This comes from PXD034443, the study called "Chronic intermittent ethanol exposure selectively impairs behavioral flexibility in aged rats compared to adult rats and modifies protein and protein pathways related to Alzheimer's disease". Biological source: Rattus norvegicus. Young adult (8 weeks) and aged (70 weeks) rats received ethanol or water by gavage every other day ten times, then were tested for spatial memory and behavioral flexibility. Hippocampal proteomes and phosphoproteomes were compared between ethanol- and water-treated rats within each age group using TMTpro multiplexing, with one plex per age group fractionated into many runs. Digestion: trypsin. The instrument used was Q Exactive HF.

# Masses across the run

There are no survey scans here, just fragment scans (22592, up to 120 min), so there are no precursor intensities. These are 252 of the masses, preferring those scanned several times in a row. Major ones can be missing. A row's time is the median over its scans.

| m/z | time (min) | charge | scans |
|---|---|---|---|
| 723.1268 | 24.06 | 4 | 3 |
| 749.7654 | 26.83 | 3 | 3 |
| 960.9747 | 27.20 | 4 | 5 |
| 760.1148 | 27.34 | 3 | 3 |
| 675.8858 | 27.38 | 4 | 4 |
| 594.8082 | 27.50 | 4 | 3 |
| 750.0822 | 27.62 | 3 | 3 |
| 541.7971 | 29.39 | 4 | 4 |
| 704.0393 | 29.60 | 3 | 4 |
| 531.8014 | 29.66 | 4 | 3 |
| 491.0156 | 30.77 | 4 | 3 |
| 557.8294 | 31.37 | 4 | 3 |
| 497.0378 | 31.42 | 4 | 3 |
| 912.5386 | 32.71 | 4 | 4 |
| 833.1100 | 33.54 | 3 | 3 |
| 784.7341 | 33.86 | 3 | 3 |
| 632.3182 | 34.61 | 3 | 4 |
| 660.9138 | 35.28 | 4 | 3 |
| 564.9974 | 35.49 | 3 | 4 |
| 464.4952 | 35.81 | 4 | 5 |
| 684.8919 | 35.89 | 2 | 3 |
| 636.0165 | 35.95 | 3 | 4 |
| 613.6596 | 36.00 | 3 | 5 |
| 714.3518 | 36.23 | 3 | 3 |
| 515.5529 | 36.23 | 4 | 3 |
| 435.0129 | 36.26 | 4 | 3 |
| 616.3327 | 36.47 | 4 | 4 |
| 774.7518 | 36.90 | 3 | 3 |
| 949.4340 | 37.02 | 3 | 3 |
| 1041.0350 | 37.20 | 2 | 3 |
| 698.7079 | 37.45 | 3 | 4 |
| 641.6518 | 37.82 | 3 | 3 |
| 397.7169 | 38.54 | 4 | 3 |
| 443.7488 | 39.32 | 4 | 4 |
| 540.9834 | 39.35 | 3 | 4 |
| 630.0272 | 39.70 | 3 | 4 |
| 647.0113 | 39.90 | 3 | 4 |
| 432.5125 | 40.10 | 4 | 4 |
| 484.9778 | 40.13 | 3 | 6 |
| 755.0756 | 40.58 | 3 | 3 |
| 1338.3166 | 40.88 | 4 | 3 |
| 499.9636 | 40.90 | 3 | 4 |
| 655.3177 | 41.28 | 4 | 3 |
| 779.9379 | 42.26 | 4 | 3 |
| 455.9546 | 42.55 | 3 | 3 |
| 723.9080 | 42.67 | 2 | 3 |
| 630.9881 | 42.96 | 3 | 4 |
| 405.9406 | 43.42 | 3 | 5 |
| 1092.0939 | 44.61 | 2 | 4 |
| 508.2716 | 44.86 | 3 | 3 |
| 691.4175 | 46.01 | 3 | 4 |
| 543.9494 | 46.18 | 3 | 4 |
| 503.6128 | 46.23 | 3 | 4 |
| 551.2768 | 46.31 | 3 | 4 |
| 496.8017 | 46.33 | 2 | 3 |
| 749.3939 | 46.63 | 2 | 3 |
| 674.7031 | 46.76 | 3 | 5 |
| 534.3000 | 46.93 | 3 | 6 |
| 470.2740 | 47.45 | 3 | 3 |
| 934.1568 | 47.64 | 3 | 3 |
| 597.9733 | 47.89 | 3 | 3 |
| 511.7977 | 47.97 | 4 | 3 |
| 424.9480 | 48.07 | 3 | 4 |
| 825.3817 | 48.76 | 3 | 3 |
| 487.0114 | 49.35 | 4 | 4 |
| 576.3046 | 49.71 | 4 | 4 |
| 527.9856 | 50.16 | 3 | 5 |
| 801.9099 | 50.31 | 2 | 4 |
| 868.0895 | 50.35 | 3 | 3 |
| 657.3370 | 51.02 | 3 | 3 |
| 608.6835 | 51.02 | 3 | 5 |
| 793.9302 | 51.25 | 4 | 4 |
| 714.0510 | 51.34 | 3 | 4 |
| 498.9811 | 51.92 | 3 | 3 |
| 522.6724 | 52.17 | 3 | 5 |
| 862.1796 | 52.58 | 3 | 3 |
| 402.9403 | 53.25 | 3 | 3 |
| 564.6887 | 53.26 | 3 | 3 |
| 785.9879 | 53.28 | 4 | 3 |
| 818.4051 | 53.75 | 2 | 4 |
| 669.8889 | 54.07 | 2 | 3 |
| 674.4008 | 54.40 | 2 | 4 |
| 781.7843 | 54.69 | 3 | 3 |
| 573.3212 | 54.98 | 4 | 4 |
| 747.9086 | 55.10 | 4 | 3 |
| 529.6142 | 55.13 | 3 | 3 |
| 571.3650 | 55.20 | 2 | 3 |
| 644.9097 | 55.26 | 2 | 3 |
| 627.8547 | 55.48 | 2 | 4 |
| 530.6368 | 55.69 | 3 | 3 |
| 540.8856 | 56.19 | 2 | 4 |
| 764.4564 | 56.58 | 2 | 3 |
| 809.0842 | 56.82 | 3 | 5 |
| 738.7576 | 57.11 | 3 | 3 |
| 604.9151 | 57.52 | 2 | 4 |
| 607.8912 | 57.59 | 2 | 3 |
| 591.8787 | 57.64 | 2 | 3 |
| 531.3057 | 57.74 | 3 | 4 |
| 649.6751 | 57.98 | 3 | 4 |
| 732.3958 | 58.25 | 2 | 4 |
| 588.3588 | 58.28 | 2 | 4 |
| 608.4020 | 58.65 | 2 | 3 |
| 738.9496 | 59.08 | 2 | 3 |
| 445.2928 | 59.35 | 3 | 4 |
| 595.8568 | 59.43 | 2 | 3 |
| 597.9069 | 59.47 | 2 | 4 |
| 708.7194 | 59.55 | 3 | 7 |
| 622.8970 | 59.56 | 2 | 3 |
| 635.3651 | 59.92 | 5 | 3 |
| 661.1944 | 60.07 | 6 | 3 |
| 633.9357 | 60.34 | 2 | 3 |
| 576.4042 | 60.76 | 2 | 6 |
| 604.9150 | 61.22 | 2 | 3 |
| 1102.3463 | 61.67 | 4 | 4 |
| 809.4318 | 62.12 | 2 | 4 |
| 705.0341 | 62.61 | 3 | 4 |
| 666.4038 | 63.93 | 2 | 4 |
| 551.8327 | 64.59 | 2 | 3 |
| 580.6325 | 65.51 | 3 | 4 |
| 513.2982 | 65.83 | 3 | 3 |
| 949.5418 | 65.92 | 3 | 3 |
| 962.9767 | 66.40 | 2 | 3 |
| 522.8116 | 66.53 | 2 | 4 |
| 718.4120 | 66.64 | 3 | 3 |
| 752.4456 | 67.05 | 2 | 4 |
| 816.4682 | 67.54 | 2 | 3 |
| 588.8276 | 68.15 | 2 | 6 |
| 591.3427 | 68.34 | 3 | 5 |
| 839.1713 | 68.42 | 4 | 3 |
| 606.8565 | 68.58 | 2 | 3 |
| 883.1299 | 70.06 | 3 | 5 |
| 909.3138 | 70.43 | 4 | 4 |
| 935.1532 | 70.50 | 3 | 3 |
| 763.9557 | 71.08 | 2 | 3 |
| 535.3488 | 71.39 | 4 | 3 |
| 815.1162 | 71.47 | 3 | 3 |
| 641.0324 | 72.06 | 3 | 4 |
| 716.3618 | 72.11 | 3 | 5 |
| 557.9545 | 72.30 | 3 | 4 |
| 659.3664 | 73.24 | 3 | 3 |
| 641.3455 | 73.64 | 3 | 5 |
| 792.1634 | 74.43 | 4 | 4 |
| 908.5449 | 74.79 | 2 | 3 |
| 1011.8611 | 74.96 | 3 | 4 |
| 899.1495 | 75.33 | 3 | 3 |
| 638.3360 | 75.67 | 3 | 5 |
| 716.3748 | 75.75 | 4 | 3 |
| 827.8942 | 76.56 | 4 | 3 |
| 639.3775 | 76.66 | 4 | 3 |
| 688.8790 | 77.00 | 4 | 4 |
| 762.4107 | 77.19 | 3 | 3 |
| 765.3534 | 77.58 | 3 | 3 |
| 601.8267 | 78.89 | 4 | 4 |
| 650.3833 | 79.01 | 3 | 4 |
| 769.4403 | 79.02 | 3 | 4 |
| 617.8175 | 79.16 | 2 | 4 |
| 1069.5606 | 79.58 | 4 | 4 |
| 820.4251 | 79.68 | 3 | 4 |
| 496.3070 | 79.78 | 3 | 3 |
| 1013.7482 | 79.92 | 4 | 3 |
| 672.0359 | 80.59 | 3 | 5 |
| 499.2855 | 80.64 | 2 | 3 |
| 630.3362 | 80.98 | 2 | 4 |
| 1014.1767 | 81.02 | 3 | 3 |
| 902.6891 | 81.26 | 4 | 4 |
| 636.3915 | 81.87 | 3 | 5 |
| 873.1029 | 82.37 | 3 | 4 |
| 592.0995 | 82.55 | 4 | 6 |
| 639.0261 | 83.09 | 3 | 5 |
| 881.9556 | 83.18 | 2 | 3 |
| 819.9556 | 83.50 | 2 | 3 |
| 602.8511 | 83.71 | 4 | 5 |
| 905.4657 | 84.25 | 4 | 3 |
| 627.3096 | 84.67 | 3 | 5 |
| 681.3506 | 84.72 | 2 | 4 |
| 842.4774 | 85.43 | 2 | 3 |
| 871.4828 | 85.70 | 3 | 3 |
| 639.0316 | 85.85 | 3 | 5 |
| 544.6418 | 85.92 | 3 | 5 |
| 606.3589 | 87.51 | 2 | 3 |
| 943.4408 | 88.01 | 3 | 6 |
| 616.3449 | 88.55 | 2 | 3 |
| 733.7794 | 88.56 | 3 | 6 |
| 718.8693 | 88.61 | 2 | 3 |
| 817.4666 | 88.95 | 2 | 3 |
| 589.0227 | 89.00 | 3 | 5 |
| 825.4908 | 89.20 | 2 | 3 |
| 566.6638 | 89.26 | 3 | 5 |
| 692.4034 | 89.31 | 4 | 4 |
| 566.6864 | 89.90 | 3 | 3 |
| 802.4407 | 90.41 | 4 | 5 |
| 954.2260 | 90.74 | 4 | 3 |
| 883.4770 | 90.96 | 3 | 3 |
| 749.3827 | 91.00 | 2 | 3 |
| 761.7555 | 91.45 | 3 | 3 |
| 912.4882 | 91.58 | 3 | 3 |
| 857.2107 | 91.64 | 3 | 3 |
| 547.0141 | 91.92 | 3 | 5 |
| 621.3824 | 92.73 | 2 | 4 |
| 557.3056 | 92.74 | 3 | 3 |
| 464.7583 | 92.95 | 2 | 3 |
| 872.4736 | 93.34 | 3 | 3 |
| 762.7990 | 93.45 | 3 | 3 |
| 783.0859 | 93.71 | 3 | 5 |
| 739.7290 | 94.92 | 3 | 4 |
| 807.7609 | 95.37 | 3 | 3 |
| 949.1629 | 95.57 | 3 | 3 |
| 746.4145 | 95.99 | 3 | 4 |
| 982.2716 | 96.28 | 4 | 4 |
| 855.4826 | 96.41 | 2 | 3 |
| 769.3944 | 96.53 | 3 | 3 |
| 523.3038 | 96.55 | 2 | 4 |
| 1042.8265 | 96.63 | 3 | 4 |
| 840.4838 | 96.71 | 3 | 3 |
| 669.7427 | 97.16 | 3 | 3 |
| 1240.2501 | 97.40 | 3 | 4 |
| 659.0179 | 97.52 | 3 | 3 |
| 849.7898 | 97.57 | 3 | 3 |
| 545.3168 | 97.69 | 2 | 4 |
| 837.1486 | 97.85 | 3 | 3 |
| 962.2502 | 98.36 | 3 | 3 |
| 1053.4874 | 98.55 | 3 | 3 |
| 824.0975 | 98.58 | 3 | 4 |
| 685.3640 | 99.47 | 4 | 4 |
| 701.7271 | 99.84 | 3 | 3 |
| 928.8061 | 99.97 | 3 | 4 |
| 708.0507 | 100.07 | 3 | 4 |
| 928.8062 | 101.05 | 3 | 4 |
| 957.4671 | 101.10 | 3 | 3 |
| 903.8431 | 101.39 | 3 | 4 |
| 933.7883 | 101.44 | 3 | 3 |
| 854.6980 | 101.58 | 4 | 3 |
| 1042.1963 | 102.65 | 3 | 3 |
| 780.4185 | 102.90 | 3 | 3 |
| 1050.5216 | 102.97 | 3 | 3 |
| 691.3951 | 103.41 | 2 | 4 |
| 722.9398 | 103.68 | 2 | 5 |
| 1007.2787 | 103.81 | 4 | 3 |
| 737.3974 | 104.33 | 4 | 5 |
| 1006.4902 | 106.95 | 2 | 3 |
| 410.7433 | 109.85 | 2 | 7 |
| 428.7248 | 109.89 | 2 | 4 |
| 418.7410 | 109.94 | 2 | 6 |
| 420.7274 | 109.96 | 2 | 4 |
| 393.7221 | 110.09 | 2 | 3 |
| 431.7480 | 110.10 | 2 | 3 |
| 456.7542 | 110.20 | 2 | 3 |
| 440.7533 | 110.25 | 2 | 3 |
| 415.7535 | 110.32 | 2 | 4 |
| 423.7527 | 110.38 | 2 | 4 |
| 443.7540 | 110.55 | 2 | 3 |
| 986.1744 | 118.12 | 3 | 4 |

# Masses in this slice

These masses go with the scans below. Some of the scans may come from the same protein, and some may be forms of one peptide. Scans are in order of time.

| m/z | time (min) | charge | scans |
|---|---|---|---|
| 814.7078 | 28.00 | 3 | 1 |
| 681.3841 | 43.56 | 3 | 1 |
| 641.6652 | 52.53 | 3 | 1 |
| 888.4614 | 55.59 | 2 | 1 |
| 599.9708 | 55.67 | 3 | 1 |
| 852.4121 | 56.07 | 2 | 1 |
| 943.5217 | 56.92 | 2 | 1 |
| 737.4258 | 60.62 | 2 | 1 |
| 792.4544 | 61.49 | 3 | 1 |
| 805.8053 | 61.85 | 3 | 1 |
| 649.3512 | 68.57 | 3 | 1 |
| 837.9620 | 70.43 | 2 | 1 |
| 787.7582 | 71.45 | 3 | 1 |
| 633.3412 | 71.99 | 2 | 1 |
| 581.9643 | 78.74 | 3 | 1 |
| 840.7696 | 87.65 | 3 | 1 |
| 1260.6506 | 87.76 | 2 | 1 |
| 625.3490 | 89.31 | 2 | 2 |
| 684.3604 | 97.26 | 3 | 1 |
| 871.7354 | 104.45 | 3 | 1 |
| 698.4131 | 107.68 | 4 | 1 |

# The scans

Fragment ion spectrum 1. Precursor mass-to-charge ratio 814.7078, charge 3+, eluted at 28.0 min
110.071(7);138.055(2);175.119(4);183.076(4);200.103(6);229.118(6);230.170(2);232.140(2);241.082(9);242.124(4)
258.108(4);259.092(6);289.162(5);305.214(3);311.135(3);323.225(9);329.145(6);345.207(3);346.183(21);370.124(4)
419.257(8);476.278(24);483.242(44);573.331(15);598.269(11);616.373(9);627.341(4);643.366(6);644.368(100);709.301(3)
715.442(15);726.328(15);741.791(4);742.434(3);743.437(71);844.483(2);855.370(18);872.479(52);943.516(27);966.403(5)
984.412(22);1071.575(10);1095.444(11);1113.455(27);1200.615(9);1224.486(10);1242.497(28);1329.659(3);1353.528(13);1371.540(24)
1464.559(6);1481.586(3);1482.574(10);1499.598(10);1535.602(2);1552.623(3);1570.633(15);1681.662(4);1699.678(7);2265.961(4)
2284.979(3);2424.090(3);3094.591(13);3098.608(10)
Possible peptides:
1. [+304.2071]-NGPAVEAQEEEEEQDHGGGR (0.99)
Source protein: Serine/threonine-protein kinase TAO1 (Taok1, O88664)
Marked peaks:
175.119,y(1)
232.140,y(2)
289.162,y(3)
346.183,y(4)
483.242,y(5)
242.124,y(5)^2
598.269,y(6)
726.328,y(7)
855.370,y(8)
984.412,y(9)
1113.455,y(10)
1242.497,y(11)
1371.540,y(12)
1499.598,y(13)
1570.633,y(14)
1699.678,y(15)
419.257,b(1)
476.278,b(2)
573.331,b(3)
644.368,b(4)
743.437,b(5)
872.479,b(6)
943.516,b(7)
1071.575,b(8)
1200.615,b(9)
1329.659,b(10)
709.301,y(7)-NH3
966.403,y(9)-H2O
1095.444,y(10)-H2O
1224.486,y(11)-H2O
1353.528,y(12)-H2O
1481.586,y(13)-H2O
1482.574,y(13)-NH3
741.791,y(13)-NH3^2
1552.623,y(14)-H2O
1681.662,y(15)-H2O
627.341,b(4)-NH3
616.373,a(4)
715.442,a(5)
844.483,a(6)
200.103,int. AQ
229.118,int. VE
241.082,int. EE-H2O
258.108,int. QE
259.092,int. EE
311.135,int. EAQ-H2O
329.145,int. EAQ
110.071,Imm-H
305.214,intact tag

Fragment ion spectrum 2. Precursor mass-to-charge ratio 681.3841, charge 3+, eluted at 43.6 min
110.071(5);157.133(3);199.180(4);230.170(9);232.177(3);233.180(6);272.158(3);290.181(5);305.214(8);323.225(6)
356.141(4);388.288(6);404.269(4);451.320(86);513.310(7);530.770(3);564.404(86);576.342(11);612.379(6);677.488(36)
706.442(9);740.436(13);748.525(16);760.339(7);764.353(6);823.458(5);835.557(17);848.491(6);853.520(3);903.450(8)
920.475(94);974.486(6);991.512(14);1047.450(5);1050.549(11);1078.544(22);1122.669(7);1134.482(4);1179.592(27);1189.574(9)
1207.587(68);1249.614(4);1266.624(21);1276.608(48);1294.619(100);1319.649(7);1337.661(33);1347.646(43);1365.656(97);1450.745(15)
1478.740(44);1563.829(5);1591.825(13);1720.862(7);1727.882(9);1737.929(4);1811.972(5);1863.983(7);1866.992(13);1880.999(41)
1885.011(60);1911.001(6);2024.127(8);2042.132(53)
Possible peptides:
1. [+304.2071]-RDTAGDASESALLK[+304.2071] (0.99)
Source protein: Sodium/potassium-transporting ATPase subunit alpha-2 (Atp1a2, P06686)
Marked peaks:
451.320,y(1)
564.404,y(2)
677.488,y(3)
748.525,y(4)
835.557,y(5)
1122.669,y(8)
576.342,b(2)
920.475,b(6)
991.512,b(7)
1078.544,b(8)
1207.587,b(9)
1294.619,b(10)
1365.656,b(11)
1478.740,b(12)
1591.825,b(13)
1563.829,y(13)-H2O
903.450,b(6)-NH3
974.486,b(7)-NH3
530.770,b(8)-H2O^2
1189.574,b(9)-H2O
1276.608,b(10)-H2O
1347.646,b(11)-H2O
1050.549,a(8)
1179.592,a(9)
1266.624,a(10)
1337.661,a(11)
1450.745,a(12)
2042.132,p
272.158,int. SAL
305.214,intact tag

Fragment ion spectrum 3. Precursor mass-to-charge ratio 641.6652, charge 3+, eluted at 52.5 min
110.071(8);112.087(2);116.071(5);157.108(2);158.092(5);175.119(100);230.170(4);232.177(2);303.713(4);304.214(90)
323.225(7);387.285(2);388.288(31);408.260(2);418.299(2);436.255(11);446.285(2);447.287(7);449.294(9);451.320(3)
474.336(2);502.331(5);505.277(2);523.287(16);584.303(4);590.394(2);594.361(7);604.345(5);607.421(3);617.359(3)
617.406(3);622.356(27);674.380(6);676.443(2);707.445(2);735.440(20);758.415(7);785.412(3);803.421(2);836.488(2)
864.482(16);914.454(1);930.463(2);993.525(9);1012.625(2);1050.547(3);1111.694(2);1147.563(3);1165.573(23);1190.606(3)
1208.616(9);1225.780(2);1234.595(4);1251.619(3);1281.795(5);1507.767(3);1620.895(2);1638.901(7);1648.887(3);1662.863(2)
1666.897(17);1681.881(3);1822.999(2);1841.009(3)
Possible peptides:
1. [+304.2071]-MSVIEEGDC[+47.9847]K[+304.2071]R (0.90)
Source protein: Glycogen phosphorylase, brain form (Pygb, P53534)
Marked peaks:
175.119,y(1)
607.421,y(2)
304.214,y(2)^2
758.415,y(3)
930.463,y(5)
436.255,b(1)
523.287,b(2)
622.356,b(3)
735.440,b(4)
864.482,b(5)
993.525,b(6)
1050.547,b(7)
1165.573,b(8)
157.108,y(1)-H2O
158.092,y(1)-NH3
590.394,y(2)-NH3
505.277,b(2)-H2O
604.345,b(3)-H2O
1147.563,b(8)-H2O
408.260,a(1)
594.361,a(3)
707.445,a(4)
836.488,a(5)
584.303,int. C[+47.9847]K[+304.2071]
112.087,Imm-R-NH3

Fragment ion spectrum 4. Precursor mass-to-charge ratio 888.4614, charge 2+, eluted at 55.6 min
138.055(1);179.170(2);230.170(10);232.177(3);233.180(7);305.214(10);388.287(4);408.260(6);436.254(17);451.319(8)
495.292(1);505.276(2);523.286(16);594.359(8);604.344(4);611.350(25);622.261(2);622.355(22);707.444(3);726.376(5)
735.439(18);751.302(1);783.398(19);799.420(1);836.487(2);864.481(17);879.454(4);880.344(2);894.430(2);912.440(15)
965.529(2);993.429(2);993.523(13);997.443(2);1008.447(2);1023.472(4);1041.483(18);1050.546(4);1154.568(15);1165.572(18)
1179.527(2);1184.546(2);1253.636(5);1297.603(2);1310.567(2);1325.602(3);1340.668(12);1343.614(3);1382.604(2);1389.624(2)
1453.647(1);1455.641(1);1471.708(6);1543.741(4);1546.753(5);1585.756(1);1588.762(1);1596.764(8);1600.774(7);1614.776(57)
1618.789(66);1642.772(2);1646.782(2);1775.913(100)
Relative to scan 3, this peptide measures about 147.07 Da lighter. Shared peaks include that scan's b(1), b(2), b(3), b(4), b(5), b(6), b(7) and b(8). Shifted by that mass: that scan's y(3) to 611.350 (y(2) here), y(5) to 783.398 (y(4) here).
Possible peptides:
1. [+304.2071]-MSVIEEGDC[+57.0215]K[+304.2071] (0.99)
Source protein: Glycogen phosphorylase, brain form (Pygb, P53534)
Marked peaks:
451.319,y(1)
611.350,y(2)
726.376,y(3)
783.398,y(4)
912.440,y(5)
1041.483,y(6)
1154.568,y(7)
1253.636,y(8)
1340.668,y(9)
436.254,b(1)
523.286,b(2)
622.355,b(3)
735.439,b(4)
864.481,b(5)
993.523,b(6)
1050.546,b(7)
1165.572,b(8)
1325.602,b(9)
894.430,y(5)-H2O
1023.472,y(6)-H2O
505.276,b(2)-H2O
604.344,b(3)-H2O
408.260,a(1)
495.292,a(2)
594.359,a(3)
707.444,a(4)
836.487,a(5)
965.529,a(6)
1297.603,a(9)
879.454,p-H2O^2
1775.913,p
305.214,intact tag

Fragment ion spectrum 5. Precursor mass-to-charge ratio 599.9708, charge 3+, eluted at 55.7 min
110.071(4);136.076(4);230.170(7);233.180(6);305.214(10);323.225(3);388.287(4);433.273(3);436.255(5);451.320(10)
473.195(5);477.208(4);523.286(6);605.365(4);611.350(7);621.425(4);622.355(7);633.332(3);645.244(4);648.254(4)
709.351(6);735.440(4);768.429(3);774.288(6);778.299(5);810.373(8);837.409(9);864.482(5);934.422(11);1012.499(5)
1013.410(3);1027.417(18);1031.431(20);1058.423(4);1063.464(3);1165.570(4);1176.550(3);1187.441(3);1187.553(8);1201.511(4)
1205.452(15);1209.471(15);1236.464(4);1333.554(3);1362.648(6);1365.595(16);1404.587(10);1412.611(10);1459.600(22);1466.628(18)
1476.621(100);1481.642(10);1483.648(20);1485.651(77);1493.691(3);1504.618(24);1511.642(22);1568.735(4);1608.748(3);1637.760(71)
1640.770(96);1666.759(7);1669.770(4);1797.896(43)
Possible peptides:
1. [+304.2071]-MSVIEEGDC[+57.0215]K[+304.2071] plus a sodium ion in place of a proton (+21.982 Da), site not determined (0.40)
Source protein: Glycogen phosphorylase, brain form (Pygb, P53534), if the peptide is right
Marked peaks:
451.320,y(1)
611.350,y(2)
934.422,y(5)
1063.464,y(6)
1176.550,y(7)
1362.648,y(9)
436.255,b(1)
523.286,b(2)
622.355,b(3)
735.440,b(4)
864.482,b(5)
1187.553,b(8)
1797.896,p
305.214,intact tag

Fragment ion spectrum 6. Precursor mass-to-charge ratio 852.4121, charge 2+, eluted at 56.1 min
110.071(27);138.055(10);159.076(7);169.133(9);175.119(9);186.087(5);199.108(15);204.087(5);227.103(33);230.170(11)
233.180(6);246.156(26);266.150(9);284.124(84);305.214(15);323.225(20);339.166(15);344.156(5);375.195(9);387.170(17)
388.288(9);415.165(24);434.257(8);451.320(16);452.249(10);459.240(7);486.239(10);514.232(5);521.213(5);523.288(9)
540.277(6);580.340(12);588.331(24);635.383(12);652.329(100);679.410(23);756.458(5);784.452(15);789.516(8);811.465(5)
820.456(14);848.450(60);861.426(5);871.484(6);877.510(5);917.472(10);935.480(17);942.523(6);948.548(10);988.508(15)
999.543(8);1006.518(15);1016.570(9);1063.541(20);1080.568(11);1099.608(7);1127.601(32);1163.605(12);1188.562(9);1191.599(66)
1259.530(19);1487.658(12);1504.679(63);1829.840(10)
Possible peptides: not identified

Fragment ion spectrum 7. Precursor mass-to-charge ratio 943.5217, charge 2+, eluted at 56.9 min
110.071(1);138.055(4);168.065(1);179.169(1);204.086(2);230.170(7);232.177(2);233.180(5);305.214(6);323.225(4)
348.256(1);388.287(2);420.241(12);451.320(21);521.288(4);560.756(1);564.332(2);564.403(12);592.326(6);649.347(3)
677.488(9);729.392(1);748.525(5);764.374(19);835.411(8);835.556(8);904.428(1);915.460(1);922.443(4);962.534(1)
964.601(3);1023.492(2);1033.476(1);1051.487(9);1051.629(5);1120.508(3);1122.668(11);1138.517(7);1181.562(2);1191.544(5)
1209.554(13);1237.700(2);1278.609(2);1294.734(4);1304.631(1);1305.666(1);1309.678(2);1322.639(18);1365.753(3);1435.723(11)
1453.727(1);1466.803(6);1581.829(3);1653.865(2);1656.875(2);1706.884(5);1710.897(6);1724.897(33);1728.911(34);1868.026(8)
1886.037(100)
Compared with scan 2, the neutral mass is about 156.10 Da lighter. Shared peaks include scan 2's y(1), y(2), y(3), y(4), y(5) and y(8). Shifted by that mass: scan 2's b(2) to 420.241 (b(1) here), b(6) to 764.374 (b(5) here), b(7) to 835.411 (b(6) here), b(8) to 922.443 (b(7) here), b(9) to 1051.487 (b(8) here).
Possible peptides:
1. [+304.2071]-DTAGDASESALLK[+304.2071] (0.99)
Source protein: Sodium/potassium-transporting ATPase subunit alpha-2 (Atp1a2, P06686)
Marked peaks:
451.320,y(1)
564.403,y(2)
677.488,y(3)
748.525,y(4)
835.556,y(5)
964.601,y(6)
1051.629,y(7)
1122.668,y(8)
1237.700,y(9)
1365.753,y(11)
1466.803,y(12)
420.241,b(1)
521.288,b(2)
592.326,b(3)
649.347,b(4)
764.374,b(5)
835.411,b(6)
922.443,b(7)
1051.487,b(8)
1138.517,b(9)
1209.554,b(10)
1322.639,b(11)
1435.723,b(12)
904.428,b(7)-H2O
1033.476,b(8)-H2O
1120.508,b(9)-H2O
1191.544,b(10)-H2O
1304.631,b(11)-H2O
564.332,a(3)
1023.492,a(8)
1181.562,a(10)
1886.037,p
305.214,intact tag

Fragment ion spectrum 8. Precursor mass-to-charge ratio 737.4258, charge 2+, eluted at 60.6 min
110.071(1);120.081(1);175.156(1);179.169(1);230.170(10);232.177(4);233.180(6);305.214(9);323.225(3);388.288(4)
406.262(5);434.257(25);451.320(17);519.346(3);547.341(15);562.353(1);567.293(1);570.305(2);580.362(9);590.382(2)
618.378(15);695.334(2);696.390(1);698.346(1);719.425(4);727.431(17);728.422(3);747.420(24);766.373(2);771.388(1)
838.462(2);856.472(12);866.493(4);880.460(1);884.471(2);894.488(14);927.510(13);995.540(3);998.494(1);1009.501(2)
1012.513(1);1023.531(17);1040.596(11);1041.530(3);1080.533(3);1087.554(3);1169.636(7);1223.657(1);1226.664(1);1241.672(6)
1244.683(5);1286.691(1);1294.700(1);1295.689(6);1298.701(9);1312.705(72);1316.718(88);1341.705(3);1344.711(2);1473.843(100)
Possible peptides:
1. [+304.2071]-ELAEFEK[+304.2071] (0.99)
Source protein: Spermidine/spermine N1-acetyltransferase family member 2 (Sat2, A0A0G2K1J8)
Marked peaks:
451.320,y(1)
580.362,y(2)
727.431,y(3)
856.472,y(4)
927.510,y(5)
1040.596,y(6)
434.257,b(1)
547.341,b(2)
618.378,b(3)
747.420,b(4)
894.488,b(5)
1023.531,b(6)
562.353,y(2)-H2O
838.462,y(4)-H2O
406.262,a(1)
519.346,a(2)
590.382,a(3)
719.425,a(4)
866.493,a(5)
995.540,a(6)
728.422,p-H2O^2
1473.843,p
120.081,Imm-F
305.214,intact tag

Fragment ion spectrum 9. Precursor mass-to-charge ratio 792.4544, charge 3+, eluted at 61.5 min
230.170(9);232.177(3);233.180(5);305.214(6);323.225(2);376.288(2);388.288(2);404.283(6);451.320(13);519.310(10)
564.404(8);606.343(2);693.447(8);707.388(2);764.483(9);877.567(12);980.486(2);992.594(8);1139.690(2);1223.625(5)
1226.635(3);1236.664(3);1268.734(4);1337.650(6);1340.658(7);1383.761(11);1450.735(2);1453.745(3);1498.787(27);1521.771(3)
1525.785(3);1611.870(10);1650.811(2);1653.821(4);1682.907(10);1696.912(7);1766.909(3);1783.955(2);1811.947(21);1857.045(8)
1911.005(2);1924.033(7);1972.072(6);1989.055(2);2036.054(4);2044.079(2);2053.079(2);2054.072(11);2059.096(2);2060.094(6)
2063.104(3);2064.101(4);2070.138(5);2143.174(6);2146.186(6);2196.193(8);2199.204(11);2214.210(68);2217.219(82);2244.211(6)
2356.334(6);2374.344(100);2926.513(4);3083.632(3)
Possible peptides:
1. [+304.2071]-VDSTK[+304.2071]EDDLAELK[+304.2071] (0.99)
Source protein: Rap1 GTPase-GDP dissociation stimulator 1 (Rap1gds1, A0A0G2K1D2)
Marked peaks:
451.320,y(1)
564.404,y(2)
693.447,y(3)
764.483,y(4)
877.567,y(5)
992.594,y(6)
1236.664,y(8)
1857.045,y(11)
1972.072,y(12)
404.283,b(1)
519.310,b(2)
606.343,b(3)
707.388,b(4)
1139.690,b(5)
1268.734,b(6)
1383.761,b(7)
1498.787,b(8)
1611.870,b(9)
1682.907,b(10)
1811.947,b(11)
376.288,a(1)
1783.955,a(11)
305.214,intact tag

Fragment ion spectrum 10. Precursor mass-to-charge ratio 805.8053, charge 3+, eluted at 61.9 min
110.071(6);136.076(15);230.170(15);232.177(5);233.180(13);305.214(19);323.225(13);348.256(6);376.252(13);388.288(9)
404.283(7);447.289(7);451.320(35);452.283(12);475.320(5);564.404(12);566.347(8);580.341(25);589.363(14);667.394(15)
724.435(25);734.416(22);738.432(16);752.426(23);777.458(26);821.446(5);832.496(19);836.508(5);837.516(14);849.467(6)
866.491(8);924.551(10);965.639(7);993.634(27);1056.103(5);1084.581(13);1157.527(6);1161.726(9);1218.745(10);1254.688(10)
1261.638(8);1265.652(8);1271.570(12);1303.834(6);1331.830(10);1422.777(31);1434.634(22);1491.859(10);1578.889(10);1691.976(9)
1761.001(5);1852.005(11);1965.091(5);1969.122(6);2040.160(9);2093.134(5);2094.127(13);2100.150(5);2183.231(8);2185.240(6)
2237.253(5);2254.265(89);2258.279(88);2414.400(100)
Possible peptides:
1. [+304.2071]-AAGGK[+304.2071]PAGLC[+57.0215]SLC[+57.0215]LK[+304.2071] (0.99)
Source protein: SRC kinase signaling inhibitor 1 (Srcin1, A0ABK0LET3)
Marked peaks:
451.320,y(1)
564.404,y(2)
724.435,y(3)
837.516,y(4)
924.551,y(5)
1084.581,y(6)
1254.688,y(8)
1422.777,y(10)
1969.122,y(13)
2040.160,y(14)
376.252,b(1)
447.289,b(2)
993.634,b(5)
1161.726,b(7)
1218.745,b(8)
1331.830,b(9)
1491.859,b(10)
1578.889,b(11)
1691.976,b(12)
1852.005,b(13)
1965.091,b(14)
348.256,a(1)
965.639,a(5)
1303.834,a(9)
305.214,intact tag

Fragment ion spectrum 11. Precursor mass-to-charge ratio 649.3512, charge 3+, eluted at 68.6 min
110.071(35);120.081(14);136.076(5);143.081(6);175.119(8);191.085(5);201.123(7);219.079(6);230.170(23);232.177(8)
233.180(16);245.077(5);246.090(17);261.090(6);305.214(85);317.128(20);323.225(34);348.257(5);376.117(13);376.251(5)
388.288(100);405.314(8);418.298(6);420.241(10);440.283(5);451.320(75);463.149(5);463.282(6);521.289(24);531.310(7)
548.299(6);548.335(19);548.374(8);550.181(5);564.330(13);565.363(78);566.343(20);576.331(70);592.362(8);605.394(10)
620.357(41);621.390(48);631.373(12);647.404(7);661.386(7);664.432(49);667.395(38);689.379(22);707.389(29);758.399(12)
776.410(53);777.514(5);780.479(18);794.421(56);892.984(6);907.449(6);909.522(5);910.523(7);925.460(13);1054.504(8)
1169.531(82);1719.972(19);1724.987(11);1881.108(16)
Possible peptides:
1. [+304.2071]-DTVSSMEDIVNK[+304.2071] (0.99)
Source protein: Sterile alpha motif domain containing 9 (Samd9, A0A0G2JVW6)
Marked peaks:
451.320,y(1)
565.363,y(2)
664.432,y(3)
777.514,y(4)
420.241,b(1)
521.289,b(2)
620.357,b(3)
707.389,b(4)
794.421,b(5)
925.460,b(6)
1054.504,b(7)
1169.531,b(8)
548.335,y(2)-NH3
647.404,y(3)-NH3
689.379,b(4)-H2O
776.410,b(5)-H2O
907.449,b(6)-H2O
592.362,a(3)
191.085,int. SM-CO
201.123,int. TV
219.079,int. SM
245.077,int. ED
261.090,int. ME
376.117,int. MED
463.149,int. SMED
305.214,intact tag

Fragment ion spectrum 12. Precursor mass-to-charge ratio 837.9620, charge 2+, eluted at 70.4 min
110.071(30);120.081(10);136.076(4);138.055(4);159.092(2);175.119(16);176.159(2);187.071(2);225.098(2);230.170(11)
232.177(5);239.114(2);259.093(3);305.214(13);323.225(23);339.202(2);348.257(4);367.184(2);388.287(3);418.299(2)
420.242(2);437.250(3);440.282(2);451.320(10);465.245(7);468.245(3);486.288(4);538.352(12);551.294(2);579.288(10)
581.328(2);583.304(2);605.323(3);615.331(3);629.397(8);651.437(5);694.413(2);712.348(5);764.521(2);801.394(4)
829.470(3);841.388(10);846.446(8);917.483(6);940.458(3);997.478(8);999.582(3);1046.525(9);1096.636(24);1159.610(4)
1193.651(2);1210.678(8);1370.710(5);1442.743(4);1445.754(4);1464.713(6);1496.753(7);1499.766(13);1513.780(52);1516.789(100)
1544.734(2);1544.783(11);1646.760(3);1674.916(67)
Possible peptides:
1. [+304.2071]-C[+57.0215]NPGLAEIIVER (0.99)
Source protein: Glycogen phosphorylase, brain form (Pygb, P53534)
Marked peaks:
175.119,y(1)
629.397,y(5)
829.470,y(7)
999.582,y(9)
1096.636,y(10)
1210.678,y(11)
465.245,b(1)
579.288,b(2)
846.446,b(5)
917.483,b(6)
1046.525,b(7)
1159.610,b(8)
1193.651,y(11)-NH3
437.250,a(1)
551.294,a(2)
1674.916,p
305.214,intact tag

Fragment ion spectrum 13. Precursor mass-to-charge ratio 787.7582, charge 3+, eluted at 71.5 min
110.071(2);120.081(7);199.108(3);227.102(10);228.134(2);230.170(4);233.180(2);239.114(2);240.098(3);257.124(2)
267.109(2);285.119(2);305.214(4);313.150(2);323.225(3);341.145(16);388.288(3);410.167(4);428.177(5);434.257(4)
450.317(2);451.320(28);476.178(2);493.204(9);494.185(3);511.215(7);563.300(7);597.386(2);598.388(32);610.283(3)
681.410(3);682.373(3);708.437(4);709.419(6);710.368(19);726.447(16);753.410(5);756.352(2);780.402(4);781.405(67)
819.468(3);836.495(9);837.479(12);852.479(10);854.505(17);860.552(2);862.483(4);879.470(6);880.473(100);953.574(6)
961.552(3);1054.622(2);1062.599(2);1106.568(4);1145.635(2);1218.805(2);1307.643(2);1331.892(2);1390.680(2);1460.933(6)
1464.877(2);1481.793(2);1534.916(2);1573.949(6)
Possible peptides:
1. [+304.2071]-EEFAVPENSTVQQFK[+304.2071] (0.99)
Source protein: Ubiquilin 2 (Ubqln2, D4AA63)
Marked peaks:
451.320,y(1)
598.388,y(2)
726.447,y(3)
854.505,y(4)
953.574,y(5)
1054.622,y(6)
1481.793,y(10)
434.257,b(1)
563.300,b(2)
710.368,b(3)
781.405,b(4)
880.473,b(5)
1106.568,b(7)
1307.643,b(9)
708.437,y(3)-H2O
709.419,y(3)-NH3
836.495,y(4)-H2O
837.479,y(4)-NH3
1390.680,b(10)-H2O
682.373,a(3)
753.410,a(4)
852.479,a(5)
199.108,int. PE-CO
227.102,int. PE
228.134,int. VQ
257.124,int. QQ
341.145,int. PEN
428.177,int. PENS
120.081,Imm-F
305.214,intact tag

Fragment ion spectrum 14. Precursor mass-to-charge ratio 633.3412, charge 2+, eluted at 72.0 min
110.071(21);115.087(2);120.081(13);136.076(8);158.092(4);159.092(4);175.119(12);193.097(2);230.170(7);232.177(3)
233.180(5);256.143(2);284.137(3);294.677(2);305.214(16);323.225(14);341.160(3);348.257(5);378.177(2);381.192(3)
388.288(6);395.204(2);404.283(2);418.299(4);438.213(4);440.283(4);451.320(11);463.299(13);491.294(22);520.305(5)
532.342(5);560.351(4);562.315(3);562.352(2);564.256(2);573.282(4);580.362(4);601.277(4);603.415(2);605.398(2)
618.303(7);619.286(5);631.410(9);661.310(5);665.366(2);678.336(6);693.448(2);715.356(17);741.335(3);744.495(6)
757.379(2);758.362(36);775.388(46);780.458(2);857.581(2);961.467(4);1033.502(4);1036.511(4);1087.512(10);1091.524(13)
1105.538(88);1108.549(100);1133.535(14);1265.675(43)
Possible peptides:
1. [+304.2071]-WPPWGYR (0.90)
Source protein: Catechol-O-methyltransferase domain containing 1 (Predicted), isoform CRA_b (Comtd1_predicted, A6KKT6)
Marked peaks:
175.119,y(1)
395.204,y(3)
678.336,y(5)
775.388,y(6)
491.294,b(1)
158.092,y(1)-NH3
378.177,y(3)-NH3
564.256,y(4)-NH3
661.310,y(5)-NH3
758.362,y(6)-NH3
463.299,a(1)
560.351,a(2)
1265.675,p
341.160,int. PWG
381.192,int. PPW
438.213,int. PPWG
601.277,int. PPWGY
136.076,Imm-Y
159.092,Imm-W
305.214,intact tag

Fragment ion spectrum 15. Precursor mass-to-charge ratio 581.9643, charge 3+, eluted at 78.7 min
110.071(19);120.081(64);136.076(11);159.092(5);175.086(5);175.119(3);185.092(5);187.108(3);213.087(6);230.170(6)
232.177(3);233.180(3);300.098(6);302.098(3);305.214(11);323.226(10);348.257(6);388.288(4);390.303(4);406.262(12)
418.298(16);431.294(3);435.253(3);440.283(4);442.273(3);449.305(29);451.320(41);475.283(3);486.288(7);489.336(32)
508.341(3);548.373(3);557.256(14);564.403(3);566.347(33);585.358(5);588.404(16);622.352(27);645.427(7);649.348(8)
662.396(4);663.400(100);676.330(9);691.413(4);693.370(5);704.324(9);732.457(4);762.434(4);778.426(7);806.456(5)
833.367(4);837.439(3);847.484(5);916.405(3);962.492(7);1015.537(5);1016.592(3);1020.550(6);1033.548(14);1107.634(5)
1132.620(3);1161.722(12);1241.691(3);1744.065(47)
Possible peptides:
1. [+304.2071]-TC[+47.9847]FETFPDK[+304.2071] (0.90)
Source protein: Glycogen phosphorylase, brain form (Pygb, P53534)
Marked peaks:
451.320,y(1)
566.347,y(2)
663.400,y(3)
406.262,b(1)
557.256,b(2)
704.324,b(3)
833.367,b(4)
916.405,b(5)-H2O
676.330,a(3)
185.092,int. PD-CO
213.087,int. PD
120.081,Imm-F
305.214,intact tag

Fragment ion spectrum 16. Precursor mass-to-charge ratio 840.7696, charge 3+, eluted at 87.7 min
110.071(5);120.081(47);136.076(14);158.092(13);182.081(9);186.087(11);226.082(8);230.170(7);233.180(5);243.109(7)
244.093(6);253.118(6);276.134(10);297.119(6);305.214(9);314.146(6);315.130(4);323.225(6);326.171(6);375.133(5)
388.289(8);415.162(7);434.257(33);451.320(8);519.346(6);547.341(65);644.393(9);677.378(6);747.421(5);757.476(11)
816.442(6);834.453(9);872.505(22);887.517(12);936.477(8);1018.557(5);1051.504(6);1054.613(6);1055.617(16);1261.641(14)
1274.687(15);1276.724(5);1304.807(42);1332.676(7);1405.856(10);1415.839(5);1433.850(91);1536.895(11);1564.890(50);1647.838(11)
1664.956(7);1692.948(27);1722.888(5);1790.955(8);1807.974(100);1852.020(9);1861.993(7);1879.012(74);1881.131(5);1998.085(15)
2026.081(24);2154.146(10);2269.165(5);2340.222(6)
Possible peptides:
1. [+304.2071]-EIPLDK[+304.2071]EMQDAFQNAY (0.99)
Source protein: Sodium/potassium-transporting ATPase subunit alpha-2 (Atp1a2, P06686)
Marked peaks:
182.081,y(1)
253.118,y(2)
434.257,b(1)
547.341,b(2)
644.393,b(3)
757.476,b(4)
872.505,b(5)
1304.807,b(6)
1433.850,b(7)
1564.890,b(8)
1692.948,b(9)
1807.974,b(10)
1879.012,b(11)
2026.081,b(12)
2154.146,b(13)
1415.839,b(7)-H2O
1790.955,b(10)-NH3
1861.993,b(11)-NH3
519.346,a(2)
1405.856,a(7)
1536.895,a(8)
1664.956,a(9)
1998.085,a(12)
158.092,int. NA-CO
186.087,int. NA
243.109,int. QN
244.093,int. QD
276.134,int. FQ
314.146,int. QNA
315.130,int. QDA
326.171,int. PLD
375.133,int. MQD
677.378,int. DK[+304.2071]E
887.517,int. PLDK[+304.2071]E
1018.557,int. PLDK[+304.2071]EM
120.081,Imm-F
136.076,Imm-Y
305.214,intact tag

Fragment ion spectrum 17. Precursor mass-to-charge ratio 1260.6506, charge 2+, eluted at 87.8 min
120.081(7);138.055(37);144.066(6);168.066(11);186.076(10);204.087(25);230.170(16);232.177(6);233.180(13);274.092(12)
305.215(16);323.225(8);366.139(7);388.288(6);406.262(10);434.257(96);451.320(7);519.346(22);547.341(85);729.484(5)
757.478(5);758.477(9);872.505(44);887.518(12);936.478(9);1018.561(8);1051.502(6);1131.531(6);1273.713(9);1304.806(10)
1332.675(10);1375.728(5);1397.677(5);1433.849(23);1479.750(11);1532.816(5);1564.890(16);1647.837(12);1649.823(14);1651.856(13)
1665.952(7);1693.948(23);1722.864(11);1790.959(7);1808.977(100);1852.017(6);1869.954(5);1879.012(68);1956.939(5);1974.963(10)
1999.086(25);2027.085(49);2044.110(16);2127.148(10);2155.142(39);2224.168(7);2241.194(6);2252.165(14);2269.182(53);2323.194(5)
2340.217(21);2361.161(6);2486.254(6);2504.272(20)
The same neutral mass as scan 16, in a different charge state and at about the same time. Shared peaks include scan 16's b(1), b(2), b(4), b(5), b(6), b(7), b(8) and b(11).
Possible peptides:
1. [+304.2071]-EIPLDK[+304.2071]EMQDAFQNAY (0.99)
Source protein: Sodium/potassium-transporting ATPase subunit alpha-2 (Atp1a2, P06686)
Marked peaks:
434.257,b(1)
547.341,b(2)
757.478,b(4)
872.505,b(5)
1304.806,b(6)
1433.849,b(7)
1564.890,b(8)
1879.012,b(11)
1956.939,y(14)-NH3
1790.959,b(10)-NH3
406.262,a(1)
519.346,a(2)
729.484,a(4)
758.477,int. PLDK[+304.2071]
887.518,int. PLDK[+304.2071]E
1018.561,int. PLDK[+304.2071]EM
120.081,Imm-F
305.215,intact tag

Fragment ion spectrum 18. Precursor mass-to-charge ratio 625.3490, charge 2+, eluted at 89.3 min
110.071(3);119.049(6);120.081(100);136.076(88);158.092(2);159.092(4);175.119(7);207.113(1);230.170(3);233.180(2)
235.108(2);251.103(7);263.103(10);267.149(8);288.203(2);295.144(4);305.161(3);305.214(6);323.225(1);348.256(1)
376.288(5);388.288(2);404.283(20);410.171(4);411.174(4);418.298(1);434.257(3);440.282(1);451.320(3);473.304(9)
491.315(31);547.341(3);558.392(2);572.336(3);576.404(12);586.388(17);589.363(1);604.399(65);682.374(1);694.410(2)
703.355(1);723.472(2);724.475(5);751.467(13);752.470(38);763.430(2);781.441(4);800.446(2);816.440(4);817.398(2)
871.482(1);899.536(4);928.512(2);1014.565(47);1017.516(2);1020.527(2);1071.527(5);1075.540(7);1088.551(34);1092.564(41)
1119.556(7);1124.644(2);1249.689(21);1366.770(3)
Possible peptides:
1. [+304.2071]-ELFSFFR (0.99)
Source protein: PHD finger protein 3 (Phf3, D3ZKI5)
Marked peaks:
175.119,y(1)
703.355,y(5)
816.440,y(6)
434.257,b(1)
547.341,b(2)
694.410,b(3)
781.441,b(4)
928.512,b(5)
158.092,y(1)-NH3
305.161,y(2)-NH3
763.430,b(4)-H2O
1249.689,p
120.081,Imm-F
305.214,intact tag

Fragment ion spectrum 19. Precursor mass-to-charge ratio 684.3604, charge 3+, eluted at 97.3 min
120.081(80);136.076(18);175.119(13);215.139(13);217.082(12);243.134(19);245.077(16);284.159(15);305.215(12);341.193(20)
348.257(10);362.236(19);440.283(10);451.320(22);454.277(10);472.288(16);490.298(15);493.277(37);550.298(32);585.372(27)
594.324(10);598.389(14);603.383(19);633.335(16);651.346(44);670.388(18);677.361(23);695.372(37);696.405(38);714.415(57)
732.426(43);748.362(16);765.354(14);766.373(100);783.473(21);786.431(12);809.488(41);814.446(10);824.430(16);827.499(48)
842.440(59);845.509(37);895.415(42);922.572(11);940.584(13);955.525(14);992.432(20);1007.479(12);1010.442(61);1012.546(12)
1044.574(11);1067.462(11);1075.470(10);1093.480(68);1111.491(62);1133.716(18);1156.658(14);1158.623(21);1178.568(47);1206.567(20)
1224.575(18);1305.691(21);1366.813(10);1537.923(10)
Possible peptides: no confident match

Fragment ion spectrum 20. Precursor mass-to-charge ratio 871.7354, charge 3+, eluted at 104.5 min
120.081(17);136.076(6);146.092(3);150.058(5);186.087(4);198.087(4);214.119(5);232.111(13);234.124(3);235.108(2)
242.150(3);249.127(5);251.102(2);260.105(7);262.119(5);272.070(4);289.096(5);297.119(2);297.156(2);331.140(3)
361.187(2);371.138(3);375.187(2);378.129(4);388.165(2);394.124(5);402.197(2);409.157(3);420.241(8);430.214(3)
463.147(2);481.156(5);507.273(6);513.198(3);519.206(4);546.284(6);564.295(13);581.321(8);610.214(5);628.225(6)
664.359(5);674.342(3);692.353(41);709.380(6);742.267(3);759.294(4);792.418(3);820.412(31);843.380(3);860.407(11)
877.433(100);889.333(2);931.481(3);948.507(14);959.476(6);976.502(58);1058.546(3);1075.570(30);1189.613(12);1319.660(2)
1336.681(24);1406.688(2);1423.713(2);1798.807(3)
Possible peptides:
1. [+304.2071]-DSGQQGVVNFSYDDFIQC[+57.0215]VM (0.99)
Source protein: Sorcin (Sri, A0ABK0LJ61)
Marked peaks:
150.058,y(1)
249.127,y(2)
409.157,y(3)
420.241,b(1)
507.273,b(2)
564.295,b(3)
692.353,b(4)
820.412,b(5)
877.433,b(6)
976.502,b(7)
1075.570,b(8)
1189.613,b(9)
1336.681,b(10)
1423.713,b(11)
519.206,y(4)-H2O
546.284,b(3)-H2O
674.342,b(4)-H2O
860.407,b(6)-NH3
959.476,b(7)-NH3
1058.546,b(8)-NH3
1319.660,b(10)-NH3
1406.688,b(11)-NH3
1798.807,b(14)-H2O
664.359,a(4)
792.418,a(5)
948.507,a(7)
186.087,int. GQ
214.119,int. VN
232.111,int. C[+57.0215]V-CO
234.124,int. NF-CO
235.108,int. FS
242.150,int. IQ
251.102,int. SY
260.105,int. C[+57.0215]V
262.119,int. NF
289.096,int. QC[+57.0215]
361.187,int. VNF
378.129,int. DDF
388.165,int. QC[+57.0215]V
394.124,int. YDD
481.156,int. SYDD
513.198,int. FSYD
120.081,Imm-F
136.076,Imm-Y

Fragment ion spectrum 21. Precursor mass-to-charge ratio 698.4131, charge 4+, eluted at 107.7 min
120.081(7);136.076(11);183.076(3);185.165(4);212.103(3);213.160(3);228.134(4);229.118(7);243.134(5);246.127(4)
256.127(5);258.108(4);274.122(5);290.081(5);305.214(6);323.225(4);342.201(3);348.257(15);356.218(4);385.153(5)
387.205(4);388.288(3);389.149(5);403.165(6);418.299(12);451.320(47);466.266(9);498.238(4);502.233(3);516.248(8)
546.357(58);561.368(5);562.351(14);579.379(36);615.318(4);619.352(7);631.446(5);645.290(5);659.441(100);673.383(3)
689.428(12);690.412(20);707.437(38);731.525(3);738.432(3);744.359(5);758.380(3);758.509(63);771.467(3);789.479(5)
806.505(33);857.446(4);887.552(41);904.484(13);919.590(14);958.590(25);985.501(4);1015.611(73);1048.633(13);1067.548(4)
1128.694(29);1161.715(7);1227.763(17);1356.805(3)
Possible peptides:
1. [+304.2071]-LQLVEAGLVEC[+57.0215]LLEIVQQK[+304.2071] (0.99)
Source protein: Rap1 GTPase-GDP dissociation stimulator 1 (Rap1gds1, A0A0G2K1D2)
Marked peaks:
451.320,y(1)
579.379,y(2)
707.437,y(3)
806.505,y(4)
919.590,y(5)
1048.633,y(6)
1161.715,y(7)
418.299,b(1)
546.357,b(2)
659.441,b(3)
758.509,b(4)
887.552,b(5)
958.590,b(6)
1015.611,b(7)
1128.694,b(8)
1227.763,b(9)
1356.805,b(10)
561.368,y(2)-H2O
562.351,y(2)-NH3
689.428,y(3)-H2O
690.412,y(3)-NH3
789.479,y(4)-NH3
631.446,a(3)
185.165,int. LV-CO
213.160,int. LV
228.134,int. VQ
229.118,int. VE
243.134,int. LE
246.127,int. C[+57.0215]L-CO
258.108,int. EAG
274.122,int. C[+57.0215]L
290.081,int. EC[+57.0215]
342.201,int. LVE
356.218,int. LLE
385.153,int. EC[+57.0215]L-H2O
387.205,int. C[+57.0215]LL
389.149,int. VEC[+57.0215]
403.165,int. EC[+57.0215]L
502.233,int. LVEC[+57.0215]
516.248,int. EC[+57.0215]LL
305.214,intact tag

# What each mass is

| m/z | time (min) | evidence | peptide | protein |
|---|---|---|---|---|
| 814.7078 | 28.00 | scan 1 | [+304.2071]-NGPAVEAQEEEEEQDHGGGR | Taok1 |
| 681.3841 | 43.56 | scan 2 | [+304.2071]-RDTAGDASESALLK[+304.2071] | Atp1a2 |
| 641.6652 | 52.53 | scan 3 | [+304.2071]-MSVIEEGDC[+47.9847]K[+304.2071]R | Pygb |
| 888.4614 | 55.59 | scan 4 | [+304.2071]-MSVIEEGDC[+57.0215]K[+304.2071] | Pygb |
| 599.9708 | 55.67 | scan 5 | [+304.2071]-MSVIEEGDC[+57.0215]K[+304.2071] plus a sodium ion in place of a proton (+21.982 Da), site not determined (only a guess) | Pygb, if the peptide is right |
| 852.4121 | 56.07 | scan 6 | unknown | - |
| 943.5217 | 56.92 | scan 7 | [+304.2071]-DTAGDASESALLK[+304.2071] | Atp1a2 |
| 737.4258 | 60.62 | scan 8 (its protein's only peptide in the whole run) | [+304.2071]-ELAEFEK[+304.2071] | Sat2 (rests on one peptide) |
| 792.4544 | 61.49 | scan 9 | [+304.2071]-VDSTK[+304.2071]EDDLAELK[+304.2071] | Rap1gds1 |
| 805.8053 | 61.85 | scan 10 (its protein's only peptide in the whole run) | [+304.2071]-AAGGK[+304.2071]PAGLC[+57.0215]SLC[+57.0215]LK[+304.2071] | Srcin1 (rests on one peptide) |
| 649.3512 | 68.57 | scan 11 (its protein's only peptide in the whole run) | [+304.2071]-DTVSSMEDIVNK[+304.2071] | Samd9 (rests on one peptide) |
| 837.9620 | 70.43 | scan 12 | [+304.2071]-C[+57.0215]NPGLAEIIVER | Pygb |
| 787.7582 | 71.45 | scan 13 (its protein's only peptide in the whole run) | [+304.2071]-EEFAVPENSTVQQFK[+304.2071] | Ubqln2 (rests on one peptide) |
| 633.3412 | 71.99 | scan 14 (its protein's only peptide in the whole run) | [+304.2071]-WPPWGYR | Catechol-O-methyltransferase domain containing 1 (Predicted), isoform CRA_b (A6KKT6) (rests on one peptide) |
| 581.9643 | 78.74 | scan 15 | [+304.2071]-TC[+47.9847]FETFPDK[+304.2071] | Pygb |
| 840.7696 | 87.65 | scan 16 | [+304.2071]-EIPLDK[+304.2071]EMQDAFQNAY | Atp1a2 |
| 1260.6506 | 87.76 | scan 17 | [+304.2071]-EIPLDK[+304.2071]EMQDAFQNAY | Atp1a2 |
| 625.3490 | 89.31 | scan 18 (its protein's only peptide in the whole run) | [+304.2071]-ELFSFFR | Phf3 (rests on one peptide) |
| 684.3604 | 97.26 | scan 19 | unknown | - |
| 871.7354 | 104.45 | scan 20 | [+304.2071]-DSGQQGVVNFSYDDFIQC[+57.0215]VM | Sri |
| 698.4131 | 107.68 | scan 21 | [+304.2071]-LQLVEAGLVEC[+57.0215]LLEIVQQK[+304.2071] | Rap1gds1 |

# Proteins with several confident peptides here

- Scans 2, 7, 16 and 17: 3 peptides of Sodium/potassium-transporting ATPase subunit alpha-2 (Atp1a2, P06686). These scans cover residues 443-456 and 524-539 of its 1020 residues.
- Scans 3, 4, 12 and 15: 4 peptides of Glycogen phosphorylase, brain form (Pygb, P53534). These scans cover residues 325-333, 429-439 and 496-507 of its 838 residues. Scan 5 may belong here too.
- Scans 9 and 21: 2 peptides of Rap1 GTPase-GDP dissociation stimulator 1 (Rap1gds1, A0A0G2K1D2). These scans cover residues 259-290 of its 607 residues.